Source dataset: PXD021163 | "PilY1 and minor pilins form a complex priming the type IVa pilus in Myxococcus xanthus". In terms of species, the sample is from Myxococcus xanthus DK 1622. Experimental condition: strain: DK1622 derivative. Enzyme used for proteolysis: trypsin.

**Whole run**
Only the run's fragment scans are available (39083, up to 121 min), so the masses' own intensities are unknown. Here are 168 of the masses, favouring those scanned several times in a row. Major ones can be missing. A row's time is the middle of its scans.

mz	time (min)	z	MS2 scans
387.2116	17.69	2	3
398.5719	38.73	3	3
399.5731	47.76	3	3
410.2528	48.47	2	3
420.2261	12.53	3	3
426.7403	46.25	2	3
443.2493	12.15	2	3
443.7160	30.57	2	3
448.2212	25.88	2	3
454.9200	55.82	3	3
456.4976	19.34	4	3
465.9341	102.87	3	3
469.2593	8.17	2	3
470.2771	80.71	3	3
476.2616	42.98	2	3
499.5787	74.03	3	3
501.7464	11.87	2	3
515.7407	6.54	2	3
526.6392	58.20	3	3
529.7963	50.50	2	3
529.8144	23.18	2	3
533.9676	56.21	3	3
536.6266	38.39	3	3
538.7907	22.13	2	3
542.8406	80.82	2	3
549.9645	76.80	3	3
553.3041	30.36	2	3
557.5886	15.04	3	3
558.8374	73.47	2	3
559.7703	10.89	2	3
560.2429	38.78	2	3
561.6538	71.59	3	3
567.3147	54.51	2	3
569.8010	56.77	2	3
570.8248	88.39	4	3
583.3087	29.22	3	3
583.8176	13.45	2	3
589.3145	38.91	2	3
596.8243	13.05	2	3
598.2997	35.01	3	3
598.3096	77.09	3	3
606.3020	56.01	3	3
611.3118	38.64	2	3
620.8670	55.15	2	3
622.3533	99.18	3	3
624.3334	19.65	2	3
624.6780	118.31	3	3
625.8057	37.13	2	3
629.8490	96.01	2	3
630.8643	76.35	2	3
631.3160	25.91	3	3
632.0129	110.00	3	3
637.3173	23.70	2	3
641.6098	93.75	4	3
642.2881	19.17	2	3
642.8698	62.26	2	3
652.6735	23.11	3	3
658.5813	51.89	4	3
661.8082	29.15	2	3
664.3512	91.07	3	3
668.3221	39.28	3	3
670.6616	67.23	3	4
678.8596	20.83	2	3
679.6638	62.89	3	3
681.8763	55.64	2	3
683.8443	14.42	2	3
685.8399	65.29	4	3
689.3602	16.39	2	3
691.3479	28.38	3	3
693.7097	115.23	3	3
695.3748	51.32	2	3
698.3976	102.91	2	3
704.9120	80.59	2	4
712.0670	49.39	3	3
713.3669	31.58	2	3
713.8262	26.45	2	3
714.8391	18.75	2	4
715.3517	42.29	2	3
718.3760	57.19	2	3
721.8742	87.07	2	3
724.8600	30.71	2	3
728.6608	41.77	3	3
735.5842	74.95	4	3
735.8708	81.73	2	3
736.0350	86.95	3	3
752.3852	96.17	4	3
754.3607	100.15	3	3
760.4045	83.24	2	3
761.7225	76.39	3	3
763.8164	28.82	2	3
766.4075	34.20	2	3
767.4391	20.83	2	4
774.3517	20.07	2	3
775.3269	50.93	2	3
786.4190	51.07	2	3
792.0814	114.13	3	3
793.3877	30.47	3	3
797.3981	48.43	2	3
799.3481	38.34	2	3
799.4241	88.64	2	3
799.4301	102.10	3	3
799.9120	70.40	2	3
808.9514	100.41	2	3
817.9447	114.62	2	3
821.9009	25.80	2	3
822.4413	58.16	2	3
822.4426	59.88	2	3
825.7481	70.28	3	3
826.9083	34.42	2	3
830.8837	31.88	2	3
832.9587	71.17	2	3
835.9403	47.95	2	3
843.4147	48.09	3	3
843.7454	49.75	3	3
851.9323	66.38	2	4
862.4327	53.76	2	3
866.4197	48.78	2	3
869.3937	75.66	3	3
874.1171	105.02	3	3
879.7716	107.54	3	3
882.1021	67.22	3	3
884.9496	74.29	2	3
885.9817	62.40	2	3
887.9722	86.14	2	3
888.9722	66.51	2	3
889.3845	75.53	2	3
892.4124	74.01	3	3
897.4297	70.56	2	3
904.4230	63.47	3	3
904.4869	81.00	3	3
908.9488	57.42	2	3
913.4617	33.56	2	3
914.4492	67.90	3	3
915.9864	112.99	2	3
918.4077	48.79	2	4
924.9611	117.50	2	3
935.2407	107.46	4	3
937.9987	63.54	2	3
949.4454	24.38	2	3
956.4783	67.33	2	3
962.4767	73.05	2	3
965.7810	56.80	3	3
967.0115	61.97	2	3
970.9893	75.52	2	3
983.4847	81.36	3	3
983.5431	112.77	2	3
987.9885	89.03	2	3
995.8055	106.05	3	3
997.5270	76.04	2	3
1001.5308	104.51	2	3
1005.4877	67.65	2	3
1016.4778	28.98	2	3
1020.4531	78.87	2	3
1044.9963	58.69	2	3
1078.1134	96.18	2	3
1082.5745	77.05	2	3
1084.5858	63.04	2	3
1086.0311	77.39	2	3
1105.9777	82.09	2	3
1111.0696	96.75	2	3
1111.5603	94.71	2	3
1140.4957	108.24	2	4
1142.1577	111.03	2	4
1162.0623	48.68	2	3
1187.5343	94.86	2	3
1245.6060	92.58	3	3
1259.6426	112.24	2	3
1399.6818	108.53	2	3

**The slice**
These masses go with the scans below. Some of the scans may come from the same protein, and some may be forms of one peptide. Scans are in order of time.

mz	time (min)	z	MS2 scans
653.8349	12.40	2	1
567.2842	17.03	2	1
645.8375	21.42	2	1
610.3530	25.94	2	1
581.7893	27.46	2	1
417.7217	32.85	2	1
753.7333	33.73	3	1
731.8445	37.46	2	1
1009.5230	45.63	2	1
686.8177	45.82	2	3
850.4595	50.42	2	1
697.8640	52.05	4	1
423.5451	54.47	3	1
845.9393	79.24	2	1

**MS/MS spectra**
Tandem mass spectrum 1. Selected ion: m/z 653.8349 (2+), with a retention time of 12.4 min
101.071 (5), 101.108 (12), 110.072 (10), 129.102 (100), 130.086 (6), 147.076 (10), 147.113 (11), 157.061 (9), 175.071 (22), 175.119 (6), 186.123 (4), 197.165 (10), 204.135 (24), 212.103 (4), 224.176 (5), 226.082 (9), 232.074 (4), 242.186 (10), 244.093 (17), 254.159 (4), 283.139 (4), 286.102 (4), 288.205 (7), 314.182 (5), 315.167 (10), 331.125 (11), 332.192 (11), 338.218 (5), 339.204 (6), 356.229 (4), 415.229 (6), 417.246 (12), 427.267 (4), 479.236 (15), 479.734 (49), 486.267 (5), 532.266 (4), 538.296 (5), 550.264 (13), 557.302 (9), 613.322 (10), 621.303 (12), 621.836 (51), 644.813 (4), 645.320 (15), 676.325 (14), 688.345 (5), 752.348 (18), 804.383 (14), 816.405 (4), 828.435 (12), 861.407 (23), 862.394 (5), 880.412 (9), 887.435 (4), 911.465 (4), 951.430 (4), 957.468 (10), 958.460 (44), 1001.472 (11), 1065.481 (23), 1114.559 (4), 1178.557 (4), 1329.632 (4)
Assignments:
mz,ion
147.113,y1 +K
204.135,y2 +G
332.192,y3 +Q
479.236,y4 +M[+15.9949]
550.264,y5 +A
621.303,y6 +A
752.348,y7 +M
880.412,y8 +Q
951.430,y9 +A
1065.481,y10 +N
1178.557,y11 +L
242.186,b2 +KL
356.229,b3 +N
427.267,b4 +A
828.435,b8
129.102,y1-H2O
130.086,y1-NH3
186.123,y2-H2O
314.182,y3-H2O
315.167,y3-NH3
415.229,y4-CH4SO
486.267,y5-CH4SO
557.302,y6-CH4SO
688.345,y7-CH4SO
816.405,y8-CH4SO
887.435,y9-CH4SO
1114.559,y11-CH4SO
224.176,b2-H2O
338.218,b3-H2O
339.204,b3-NH3
538.296,b5-NH3
957.468,b9-H2O
958.460,b9-NH3
479.734,b9-NH3^2
101.108,a1
621.836,parent-CH4SO^2
645.320,parent-NH3^2
101.071,imm Q
First choice: KLNAQMAAM[+15.9949]QGK (prob. 0.99)
Source protein: SCP-2 sterol transfer family protein (MXAN_2963, Q1D851)

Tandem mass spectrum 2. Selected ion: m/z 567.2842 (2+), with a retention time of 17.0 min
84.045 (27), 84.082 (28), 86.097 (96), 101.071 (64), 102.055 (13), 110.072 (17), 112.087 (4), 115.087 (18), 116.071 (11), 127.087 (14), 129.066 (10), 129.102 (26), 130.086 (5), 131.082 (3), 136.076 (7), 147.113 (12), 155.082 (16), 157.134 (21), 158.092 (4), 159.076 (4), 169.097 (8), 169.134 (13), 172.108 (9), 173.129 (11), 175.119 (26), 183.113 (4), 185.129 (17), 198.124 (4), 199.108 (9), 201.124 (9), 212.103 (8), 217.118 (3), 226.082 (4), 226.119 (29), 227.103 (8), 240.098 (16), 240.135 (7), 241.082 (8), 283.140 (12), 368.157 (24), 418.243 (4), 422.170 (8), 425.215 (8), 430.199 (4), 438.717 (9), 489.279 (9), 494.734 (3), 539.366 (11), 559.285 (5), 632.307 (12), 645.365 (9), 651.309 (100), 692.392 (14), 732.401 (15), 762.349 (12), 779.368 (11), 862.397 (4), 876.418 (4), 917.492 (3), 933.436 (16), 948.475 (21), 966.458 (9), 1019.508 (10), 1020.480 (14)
Assignments:
mz,ion
175.119,y1 +R
425.215,y3 +YS
651.309,y5 +PE
779.368,y6 +Q
876.418,y7 +P
438.717,y7^2
933.436,y8 +G
1020.480,y9 +S
201.124,b2 +LS
158.092,y1-NH3
762.349,y6-NH3
430.199,y7-NH3^2
183.113,b2-H2O
240.135,b3-H2O
173.129,a2
283.140,int GPQ
84.045,imm E-H2O
86.097,imm L/I
101.071,imm Q
102.055,imm E
112.087,imm R-NH3
136.076,imm Y
First choice: LSGPQPEYSR (prob. 0.99)
Source protein: TonB protein (MXAN_1449, Q1DCB7)

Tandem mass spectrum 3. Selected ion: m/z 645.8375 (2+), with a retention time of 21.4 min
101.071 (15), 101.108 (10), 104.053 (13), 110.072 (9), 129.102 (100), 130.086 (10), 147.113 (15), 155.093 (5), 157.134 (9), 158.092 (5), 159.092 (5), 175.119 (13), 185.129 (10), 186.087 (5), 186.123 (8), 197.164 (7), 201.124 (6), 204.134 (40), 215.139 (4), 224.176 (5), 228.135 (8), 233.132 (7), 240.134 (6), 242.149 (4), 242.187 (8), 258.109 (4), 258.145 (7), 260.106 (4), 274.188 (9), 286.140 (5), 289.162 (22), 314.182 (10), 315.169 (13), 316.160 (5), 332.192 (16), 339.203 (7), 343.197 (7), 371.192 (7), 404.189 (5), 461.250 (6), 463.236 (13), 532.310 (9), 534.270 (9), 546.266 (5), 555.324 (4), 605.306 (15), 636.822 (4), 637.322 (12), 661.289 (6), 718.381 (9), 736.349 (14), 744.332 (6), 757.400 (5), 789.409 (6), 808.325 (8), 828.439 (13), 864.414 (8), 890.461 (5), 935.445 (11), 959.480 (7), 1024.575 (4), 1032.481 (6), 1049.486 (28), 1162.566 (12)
Compared with scan 1, this peptide measures about 15.99 Da lighter. Shared peaks include that scan's b2, b8, y1, y2 and y3. Shifted by that mass: scan 1's y4 to 463.236, y5 to 534.270, y6 to 605.306, y7 to 736.349, y8 to 864.414.
Assignments:
mz,ion
147.113,y1 +K
204.134,y2 +G
332.192,y3 +Q
463.236,y4 +M
534.270,y5 +A
605.306,y6 +A
736.349,y7 +M
864.414,y8 +Q
935.445,y9 +A
1049.486,y10 +N
1162.566,y11 +L
242.187,b2 +KL
555.324,b5 +NAQ
757.400,b7 +MA
828.439,b8 +A
959.480,b9 +M
129.102,y1-H2O
130.086,y1-NH3
186.123,y2-H2O
314.182,y3-H2O
315.169,y3-NH3
224.176,b2-H2O
339.203,b3-NH3
101.108,a1
637.322,parent-NH3^2
158.092,int NA-CO
186.087,int NA
228.135,int LN
260.106,int QM
101.071,imm Q
104.053,imm M
First choice: KLNAQMAAMQGK (prob. 0.99)
Source protein: SCP-2 sterol transfer family protein (MXAN_2963, Q1D851)

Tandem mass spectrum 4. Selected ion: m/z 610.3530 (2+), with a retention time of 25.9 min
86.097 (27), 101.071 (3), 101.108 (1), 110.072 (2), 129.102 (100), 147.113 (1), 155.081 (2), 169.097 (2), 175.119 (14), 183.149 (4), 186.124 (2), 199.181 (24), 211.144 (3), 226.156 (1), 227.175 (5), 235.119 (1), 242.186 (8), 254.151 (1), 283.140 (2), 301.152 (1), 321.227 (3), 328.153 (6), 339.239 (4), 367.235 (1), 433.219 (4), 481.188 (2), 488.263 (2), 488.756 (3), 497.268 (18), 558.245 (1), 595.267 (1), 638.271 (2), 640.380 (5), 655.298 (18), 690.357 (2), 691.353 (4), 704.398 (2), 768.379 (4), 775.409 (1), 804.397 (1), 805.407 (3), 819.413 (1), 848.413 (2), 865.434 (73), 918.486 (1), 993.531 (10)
Assignments:
mz,ion
175.119,y1 +R
558.245,y4 +HMD
655.298,y5 +P
328.153,y5^2
768.379,y6 +L
865.434,y7 +P
433.219,y7^2
993.531,y8 +K
497.268,y8^2
227.175,b2 +II
638.271,y5-NH3
848.413,y7-NH3
488.263,y8-H2O^2
488.756,y8-NH3^2
199.181,a2
183.149,int PL-CO
211.144,int PL
226.156,int KP
235.119,int PH
242.186,int IK
339.239,int IKP
481.188,int PHMD
86.097,imm L/I
101.108,imm K
110.072,imm H
First choice: IIKPLPHMDR (prob. 0.99)
Source protein: TonB protein (MXAN_1449, Q1DCB7)

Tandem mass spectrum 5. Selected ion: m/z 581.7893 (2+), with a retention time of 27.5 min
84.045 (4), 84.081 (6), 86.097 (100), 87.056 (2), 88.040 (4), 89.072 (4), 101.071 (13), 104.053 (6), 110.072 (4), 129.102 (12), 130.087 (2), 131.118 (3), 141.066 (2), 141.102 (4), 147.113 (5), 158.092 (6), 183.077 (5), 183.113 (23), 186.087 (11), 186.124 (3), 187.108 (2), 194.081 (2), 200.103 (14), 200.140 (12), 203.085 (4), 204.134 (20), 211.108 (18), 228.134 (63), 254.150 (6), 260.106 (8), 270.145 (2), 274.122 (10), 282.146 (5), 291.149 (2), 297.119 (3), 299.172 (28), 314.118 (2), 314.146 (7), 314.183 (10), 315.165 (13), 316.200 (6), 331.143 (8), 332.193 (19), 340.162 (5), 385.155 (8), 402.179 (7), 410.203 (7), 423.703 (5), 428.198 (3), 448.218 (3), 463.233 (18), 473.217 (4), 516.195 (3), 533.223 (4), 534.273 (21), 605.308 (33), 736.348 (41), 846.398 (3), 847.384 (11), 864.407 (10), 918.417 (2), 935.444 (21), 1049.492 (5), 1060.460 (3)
Relative to scan 3, this peptide measures about 128.10 Da lighter. Shared peaks include that scan's y3, y4, y5, y6, y7, y8, y9 and y10.
Assignments:
mz,ion
147.113,y1 +K
204.134,y2 +G
332.193,y3 +Q
463.233,y4 +M
534.273,y5 +A
605.308,y6 +A
736.348,y7 +M
864.407,y8 +Q
935.444,y9 +A
1049.492,y10 +N
228.134,b2 +LN
299.172,b3 +A
129.102,y1-H2O
130.087,y1-NH3
186.124,y2-H2O
187.108,y2-NH3
314.183,y3-H2O
315.165,y3-NH3
847.384,y8-NH3
918.417,y9-NH3
211.108,b2-NH3
282.146,b3-NH3
410.203,b4-NH3
200.140,a2
158.092,int NA-CO
186.087,int NA
200.103,int AQ
203.085,int MA
260.106,int QM
274.122,int MAA
314.146,int NAQ
331.143,int AQM
402.179,int AQMA
84.045,imm Q-NH3
84.081,imm K-NH3
86.097,imm L/I
87.056,imm N
101.071,imm Q
104.053,imm M
First choice: LNAQMAAMQGK (prob. 0.99)
Source protein: SCP-2 sterol transfer family protein (MXAN_2963, Q1D851)

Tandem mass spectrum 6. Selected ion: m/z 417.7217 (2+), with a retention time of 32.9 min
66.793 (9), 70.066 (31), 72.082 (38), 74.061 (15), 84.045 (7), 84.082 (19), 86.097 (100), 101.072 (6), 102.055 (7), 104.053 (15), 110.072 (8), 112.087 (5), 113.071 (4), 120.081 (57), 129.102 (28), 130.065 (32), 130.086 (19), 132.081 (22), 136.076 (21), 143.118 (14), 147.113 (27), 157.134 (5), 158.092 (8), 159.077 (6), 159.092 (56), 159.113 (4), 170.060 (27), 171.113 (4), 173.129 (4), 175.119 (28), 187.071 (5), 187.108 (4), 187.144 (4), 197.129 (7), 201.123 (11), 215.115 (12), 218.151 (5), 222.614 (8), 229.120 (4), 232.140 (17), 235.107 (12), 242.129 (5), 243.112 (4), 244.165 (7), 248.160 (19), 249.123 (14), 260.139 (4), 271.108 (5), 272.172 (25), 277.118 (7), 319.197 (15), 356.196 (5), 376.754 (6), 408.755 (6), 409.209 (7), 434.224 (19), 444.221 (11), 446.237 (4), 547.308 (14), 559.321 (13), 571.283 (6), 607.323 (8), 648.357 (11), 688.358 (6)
Assignments:
mz,ion
147.113,y1 +K
248.160,y2 +T
319.197,y3 +A
434.224,y4 +D
547.308,y5 +L
648.357,y6 +T
129.102,y1-H2O
130.086,y1-NH3
260.139,a2
409.209,parent-NH3^2
74.061,imm T
84.082,imm K-NH3
86.097,imm L/I
159.092,imm W
First choice: WTLDATK (prob. 0.99)
Source protein: SCP-2 sterol transfer family protein (MXAN_2963, Q1D851)

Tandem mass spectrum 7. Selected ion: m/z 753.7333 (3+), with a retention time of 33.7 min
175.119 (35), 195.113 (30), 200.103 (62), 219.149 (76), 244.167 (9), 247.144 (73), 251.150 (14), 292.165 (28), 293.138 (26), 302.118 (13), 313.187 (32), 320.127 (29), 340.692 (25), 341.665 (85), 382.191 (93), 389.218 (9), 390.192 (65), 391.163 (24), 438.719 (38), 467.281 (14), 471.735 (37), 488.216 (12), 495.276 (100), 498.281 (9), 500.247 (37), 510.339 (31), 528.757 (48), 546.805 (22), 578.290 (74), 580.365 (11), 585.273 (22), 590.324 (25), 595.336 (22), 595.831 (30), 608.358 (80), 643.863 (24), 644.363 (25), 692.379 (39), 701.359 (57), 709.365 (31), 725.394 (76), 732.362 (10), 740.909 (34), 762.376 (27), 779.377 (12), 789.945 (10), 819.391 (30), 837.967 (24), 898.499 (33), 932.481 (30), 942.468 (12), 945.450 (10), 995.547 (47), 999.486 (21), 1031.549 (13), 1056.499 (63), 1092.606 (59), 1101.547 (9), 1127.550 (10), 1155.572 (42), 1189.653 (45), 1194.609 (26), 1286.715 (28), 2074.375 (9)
Assignments:
mz,ion
244.167,y2 +PK
898.499,y9
995.547,y10 +P
498.281,y10^2
1092.606,y11 +P
546.805,y11^2
1189.653,y12 +P
595.336,y12^2
1286.715,y13 +P
643.863,y13^2
692.379,y14^2 +P
740.909,y15^2 +P
837.967,y17^2 +PP
320.127,b3 +ATM[+15.9949]
391.163,b4 +A
488.216,b5 +P
585.273,b6 +P
779.377,b8 +PP
302.118,b3-H2O
292.165,int PPP
313.187,int SKP
389.218,int PPPP
644.363,y13^2+i
First choice: ATM[+15.9949]APPPPPPPPPPPPASSSKPK (prob. 0.99)
Source protein: TonB protein (MXAN_1449, Q1DCB7)

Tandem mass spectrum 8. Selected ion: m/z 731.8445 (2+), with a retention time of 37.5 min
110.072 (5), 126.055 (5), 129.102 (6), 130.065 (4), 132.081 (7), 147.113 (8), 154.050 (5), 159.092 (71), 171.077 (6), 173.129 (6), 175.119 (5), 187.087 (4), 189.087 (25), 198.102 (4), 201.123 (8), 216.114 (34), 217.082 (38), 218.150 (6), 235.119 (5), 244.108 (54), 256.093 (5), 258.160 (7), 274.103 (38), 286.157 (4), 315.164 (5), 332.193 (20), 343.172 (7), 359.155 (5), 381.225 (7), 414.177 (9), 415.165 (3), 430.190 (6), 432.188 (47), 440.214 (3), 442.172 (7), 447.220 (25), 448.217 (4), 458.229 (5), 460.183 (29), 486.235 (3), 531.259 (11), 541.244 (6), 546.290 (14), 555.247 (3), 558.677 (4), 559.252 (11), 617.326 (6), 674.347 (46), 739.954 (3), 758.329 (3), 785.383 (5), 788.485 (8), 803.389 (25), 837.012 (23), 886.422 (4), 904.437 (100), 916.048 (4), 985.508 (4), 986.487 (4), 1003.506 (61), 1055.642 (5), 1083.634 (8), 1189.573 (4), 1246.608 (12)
Assignments:
mz,ion
147.113,y1 +K
218.150,y2 +A
332.193,y3 +N
447.220,y4 +D
546.290,y5 +V
617.326,y6 +A
674.347,y7 +G
803.389,y8 +E
904.437,y9 +T
1003.506,y10 +V
1246.608,y12 +GW
217.082,b2 +SE
274.103,b3 +G
460.183,b4 +W
559.252,b5 +V
129.102,y1-H2O
201.123,y2-NH3
315.164,y3-NH3
430.190,y4-NH3
785.383,y8-H2O
886.422,y9-H2O
986.487,y10-NH3
256.093,b3-H2O
442.172,b4-H2O
541.244,b5-H2O
189.087,a2
432.188,a4
531.259,a5
216.114,int GW-CO
244.108,int GW
258.160,int WV-CO
286.157,int WV
359.155,int TEGA
159.092,imm W
First choice: SEGWVTEGAVDNAK (prob. 0.99)
Source protein: SCP-2 sterol transfer family protein (MXAN_2963, Q1D851)

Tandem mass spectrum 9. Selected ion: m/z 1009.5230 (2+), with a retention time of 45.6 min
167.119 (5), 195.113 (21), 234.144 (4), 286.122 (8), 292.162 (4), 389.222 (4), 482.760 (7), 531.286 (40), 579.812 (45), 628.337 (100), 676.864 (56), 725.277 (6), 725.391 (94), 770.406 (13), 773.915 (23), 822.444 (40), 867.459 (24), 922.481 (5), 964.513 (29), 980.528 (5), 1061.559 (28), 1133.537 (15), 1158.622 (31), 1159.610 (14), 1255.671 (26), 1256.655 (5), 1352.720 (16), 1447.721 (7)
Assignments:
mz,ion
234.144,y2 +SK
770.406,y8
867.459,y9 +P
964.513,y10 +P
482.760,y10^2
1061.559,y11 +P
531.286,y11^2
1158.622,y12 +P
579.812,y12^2
1255.671,y13 +P
628.337,y13^2
1352.720,y14 +P
676.864,y14^2
725.391,y15^2 +P
773.915,y16^2 +P
822.444,y17^2 +P
286.122,b3-H2O
167.119,int PP-CO
195.113,int PP
389.222,int PPPP
First choice: ATMAPPPPPPPPPPPPASSSK (prob. 0.99)
Source protein: TonB protein (MXAN_1449, Q1DCB7)

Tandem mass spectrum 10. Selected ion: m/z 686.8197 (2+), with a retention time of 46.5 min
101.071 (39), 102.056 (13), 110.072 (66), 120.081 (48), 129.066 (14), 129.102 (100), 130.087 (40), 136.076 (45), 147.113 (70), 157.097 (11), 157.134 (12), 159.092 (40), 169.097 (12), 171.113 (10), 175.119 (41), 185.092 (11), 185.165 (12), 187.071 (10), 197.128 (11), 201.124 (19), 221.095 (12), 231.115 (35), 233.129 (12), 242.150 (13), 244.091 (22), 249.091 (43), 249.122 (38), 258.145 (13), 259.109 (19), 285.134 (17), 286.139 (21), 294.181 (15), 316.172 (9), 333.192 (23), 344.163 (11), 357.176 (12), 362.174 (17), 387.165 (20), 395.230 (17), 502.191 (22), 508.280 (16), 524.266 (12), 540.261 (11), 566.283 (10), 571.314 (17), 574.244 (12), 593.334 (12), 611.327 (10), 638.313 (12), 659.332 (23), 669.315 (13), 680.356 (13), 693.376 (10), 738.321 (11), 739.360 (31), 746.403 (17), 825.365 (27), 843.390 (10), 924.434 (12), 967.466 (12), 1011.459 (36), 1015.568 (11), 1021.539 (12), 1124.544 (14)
Assignments:
mz,ion
147.113,y1 +K
508.280,y4 +DFV
738.321,y6 +N[+0.9840]D
825.365,y7 +S
924.434,y8 +V
1011.459,y9 +S
1124.544,y10 +I
249.091,b2 +M[+15.9949]T
362.174,b3 +I
129.102,y1-H2O
130.087,y1-NH3
185.092,b2-CH4SO
344.163,b3-H2O
221.095,a2
120.081,imm F
First choice: M[+15.9949]TISVSN[+0.9840]DDFVK (prob. 0.95)
Source protein: SCP-2 sterol transfer family protein (MXAN_2963, Q1D851)

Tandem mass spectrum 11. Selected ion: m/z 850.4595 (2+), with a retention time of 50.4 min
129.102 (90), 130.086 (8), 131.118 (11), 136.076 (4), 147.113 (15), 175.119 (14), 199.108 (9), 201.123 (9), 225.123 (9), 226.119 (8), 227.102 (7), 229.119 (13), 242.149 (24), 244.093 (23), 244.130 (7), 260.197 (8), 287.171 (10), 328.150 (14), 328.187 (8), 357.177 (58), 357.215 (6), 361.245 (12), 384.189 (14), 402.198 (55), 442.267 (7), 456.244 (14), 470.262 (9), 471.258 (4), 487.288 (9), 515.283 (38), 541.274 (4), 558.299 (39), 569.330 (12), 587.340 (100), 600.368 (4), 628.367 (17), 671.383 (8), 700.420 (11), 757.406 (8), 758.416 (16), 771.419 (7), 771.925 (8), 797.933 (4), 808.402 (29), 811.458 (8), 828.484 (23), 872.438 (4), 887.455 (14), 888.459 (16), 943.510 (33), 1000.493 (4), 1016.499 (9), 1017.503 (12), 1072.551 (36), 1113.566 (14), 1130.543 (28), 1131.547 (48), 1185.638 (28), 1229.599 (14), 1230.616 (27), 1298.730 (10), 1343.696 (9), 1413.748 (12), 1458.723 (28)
Assignments:
mz,ion
147.113,y1 +K
260.197,y2 +L
361.245,y3 +T
587.340,y5 +PE
700.420,y6 +I
828.484,y7 +Q
943.510,y8 +N[+0.9840]
1072.551,y9 +E
1185.638,y10 +I
1298.730,y11 +I
1413.748,y12 +D
771.419,y13^2 +K
287.171,b3 +SAK
402.198,b4 +D
515.283,b5 +I
628.367,b6 +I
757.406,b7 +E
872.438,b8 +N[+0.9840]
1000.493,b9 +Q
129.102,y1-H2O
130.086,y1-NH3
569.330,y5-H2O
811.458,y7-NH3
797.933,y14-H2O^2
384.189,b4-H2O
487.288,a5
600.368,a6
199.108,int PE-CO
201.123,int DI-CO
227.102,int PE
229.119,int DI
242.149,int QI
244.093,int N[+0.9840]Q
244.130,int KD
328.150,int PET
357.177,int N[+0.9840]QI
357.215,int KDI
771.925,y13^2+i
First choice: SAKDIIEN[+0.9840]QIPETLK (prob. 0.99)
Source protein: SCP-2 sterol transfer family protein (MXAN_2963, Q1D851)

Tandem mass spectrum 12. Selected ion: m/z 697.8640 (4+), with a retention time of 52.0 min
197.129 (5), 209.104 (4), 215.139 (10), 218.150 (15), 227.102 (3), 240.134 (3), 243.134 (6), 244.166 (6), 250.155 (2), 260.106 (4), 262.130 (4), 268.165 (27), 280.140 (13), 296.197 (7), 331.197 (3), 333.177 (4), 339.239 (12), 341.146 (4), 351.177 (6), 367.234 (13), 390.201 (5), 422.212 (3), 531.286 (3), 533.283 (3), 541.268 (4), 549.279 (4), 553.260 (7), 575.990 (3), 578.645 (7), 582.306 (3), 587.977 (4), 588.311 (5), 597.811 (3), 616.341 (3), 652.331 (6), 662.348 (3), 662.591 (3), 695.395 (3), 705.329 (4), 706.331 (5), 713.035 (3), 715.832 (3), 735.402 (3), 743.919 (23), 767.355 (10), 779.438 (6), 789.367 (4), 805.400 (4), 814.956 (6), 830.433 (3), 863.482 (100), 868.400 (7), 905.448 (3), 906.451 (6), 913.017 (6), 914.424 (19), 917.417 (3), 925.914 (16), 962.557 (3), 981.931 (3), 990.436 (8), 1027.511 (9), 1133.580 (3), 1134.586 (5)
Assignments: nothing assigned
First choice: unassigned

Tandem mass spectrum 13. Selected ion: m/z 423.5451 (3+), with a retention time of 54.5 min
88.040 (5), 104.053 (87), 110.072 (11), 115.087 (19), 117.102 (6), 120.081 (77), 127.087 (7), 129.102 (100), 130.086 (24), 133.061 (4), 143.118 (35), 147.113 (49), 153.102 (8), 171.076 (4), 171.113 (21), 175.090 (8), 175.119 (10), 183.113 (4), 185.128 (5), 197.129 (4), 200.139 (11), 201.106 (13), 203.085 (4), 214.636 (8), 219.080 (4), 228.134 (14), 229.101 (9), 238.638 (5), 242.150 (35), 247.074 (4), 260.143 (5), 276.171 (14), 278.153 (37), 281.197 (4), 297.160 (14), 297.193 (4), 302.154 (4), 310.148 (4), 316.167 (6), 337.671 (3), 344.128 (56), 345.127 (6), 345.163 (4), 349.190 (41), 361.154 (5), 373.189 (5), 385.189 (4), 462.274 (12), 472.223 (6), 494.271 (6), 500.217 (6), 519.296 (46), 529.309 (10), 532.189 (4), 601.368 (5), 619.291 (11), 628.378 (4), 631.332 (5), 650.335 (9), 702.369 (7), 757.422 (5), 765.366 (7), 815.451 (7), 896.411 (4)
Assignments:
mz,ion
147.113,y1 +K
278.153,y2 +M
349.190,y3 +A
462.274,y4 +L
519.296,y5 +G
650.335,y6 +M
765.366,y7 +D
896.411,y8 +M
276.171,b2 +FK
619.291,b5 +PMD
310.148,b5^2
129.102,y1-H2O
130.086,y1-NH3
260.143,y2-H2O
143.118,int GL-CO
171.113,int GL
175.090,int AM-CO
185.128,int LA
201.106,int PM-CO
203.085,int AM
219.080,int MD-CO
229.101,int PM
242.150,int GLA
247.074,int MD
302.154,int MGL
316.167,int LAM
344.128,int PMD
373.189,int MGLA
472.223,int KPMD
532.189,int PMDMG
88.040,imm D
104.053,imm M
120.081,imm F
First choice: FKPMDMGLAMK (prob. 0.99)
Source protein: SCP-2 sterol transfer family protein (MXAN_2963, Q1D851)
Likely co-fragmented peptide: VQNILAHFTAR/3 at m/z 423.91, with y1 175.119, b2 228.134, y4 494.271, y5 631.332, y6 702.369, y7 815.451

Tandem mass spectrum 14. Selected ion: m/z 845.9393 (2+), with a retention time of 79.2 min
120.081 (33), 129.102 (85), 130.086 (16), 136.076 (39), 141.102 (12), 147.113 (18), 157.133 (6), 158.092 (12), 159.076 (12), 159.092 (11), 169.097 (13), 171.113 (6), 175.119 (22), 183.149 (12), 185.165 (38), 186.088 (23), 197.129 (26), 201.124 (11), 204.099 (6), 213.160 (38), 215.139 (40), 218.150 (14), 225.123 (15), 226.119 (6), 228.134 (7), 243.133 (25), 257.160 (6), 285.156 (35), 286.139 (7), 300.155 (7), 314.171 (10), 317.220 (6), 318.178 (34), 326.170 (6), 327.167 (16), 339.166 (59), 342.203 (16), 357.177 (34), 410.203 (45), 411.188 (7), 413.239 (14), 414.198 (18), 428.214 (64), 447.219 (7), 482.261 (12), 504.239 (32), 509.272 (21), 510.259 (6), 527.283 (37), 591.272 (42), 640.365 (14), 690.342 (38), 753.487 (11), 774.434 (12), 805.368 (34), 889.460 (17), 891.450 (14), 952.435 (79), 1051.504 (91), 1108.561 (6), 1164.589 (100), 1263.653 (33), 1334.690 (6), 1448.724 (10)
Assignments:
mz,ion
147.113,y1 +K
318.178,y4 +GGG
447.219,y5 +E
504.239,y6 +G
591.272,y7 +S
690.342,y8 +V
805.368,y9 +D
952.435,y10 +F
1051.504,y11 +V
1164.589,y12 +I
1263.653,y13 +V
1334.690,y14 +A
1448.724,y15 +N
243.133,b2 +EI
357.177,b3 +N
428.214,b4 +A
527.283,b5 +V
640.365,b6 +I
129.102,y1-H2O
130.086,y1-NH3
225.123,b2-H2O
339.166,b3-H2O
410.203,b4-H2O
411.188,b4-NH3
509.272,b5-H2O
510.259,b5-NH3
215.139,a2
158.092,int NA-CO
171.113,int AV
185.165,int VI-CO
186.088,int NA
213.160,int VI
228.134,int IN
285.156,int NAV
120.081,imm F
First choice: EINAVIVFDVSGEGGGK (prob. 0.99)
Source protein: SCP-2 sterol transfer family protein (MXAN_2963, Q1D851)

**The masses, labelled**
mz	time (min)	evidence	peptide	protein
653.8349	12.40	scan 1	KLNAQMAAM[+15.9949]QGK	SCP-2 sterol transfer family protein (Q1D851)
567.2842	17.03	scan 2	LSGPQPEYSR	TonB protein (Q1DCB7)
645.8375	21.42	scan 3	KLNAQMAAMQGK	SCP-2 sterol transfer family protein (Q1D851)
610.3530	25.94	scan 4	IIKPLPHMDR	TonB protein (Q1DCB7)
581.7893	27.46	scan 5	LNAQMAAMQGK	SCP-2 sterol transfer family protein (Q1D851)
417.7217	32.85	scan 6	WTLDATK	SCP-2 sterol transfer family protein (Q1D851)
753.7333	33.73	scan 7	ATM[+15.9949]APPPPPPPPPPPPASSSKPK	TonB protein (Q1DCB7)
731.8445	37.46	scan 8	SEGWVTEGAVDNAK	SCP-2 sterol transfer family protein (Q1D851)
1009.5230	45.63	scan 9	ATMAPPPPPPPPPPPPASSSK	TonB protein (Q1DCB7)
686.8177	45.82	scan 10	M[+15.9949]TISVSN[+0.9840]DDFVK	SCP-2 sterol transfer family protein (Q1D851)
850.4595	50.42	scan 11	SAKDIIEN[+0.9840]QIPETLK	SCP-2 sterol transfer family protein (Q1D851)
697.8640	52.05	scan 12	not assigned	-
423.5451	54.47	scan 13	FKPMDMGLAMK	SCP-2 sterol transfer family protein (Q1D851)
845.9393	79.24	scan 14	EINAVIVFDVSGEGGGK	SCP-2 sterol transfer family protein (Q1D851)

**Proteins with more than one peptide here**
- Scans 1, 3, 5, 6, 8, 10, 11, 13 and 14: 8 peptides of SCP-2 sterol transfer family protein (MXAN_2963, Q1D851). These scans cover residues 2-16, 24-73, 78-89 and 92-102 of its 107 residues.
- Scans 2, 4, 7 and 9: 4 peptides of TonB protein (MXAN_1449, Q1DCB7). These scans cover residues 55-77, 169-178 and 206-215 of its 250 residues.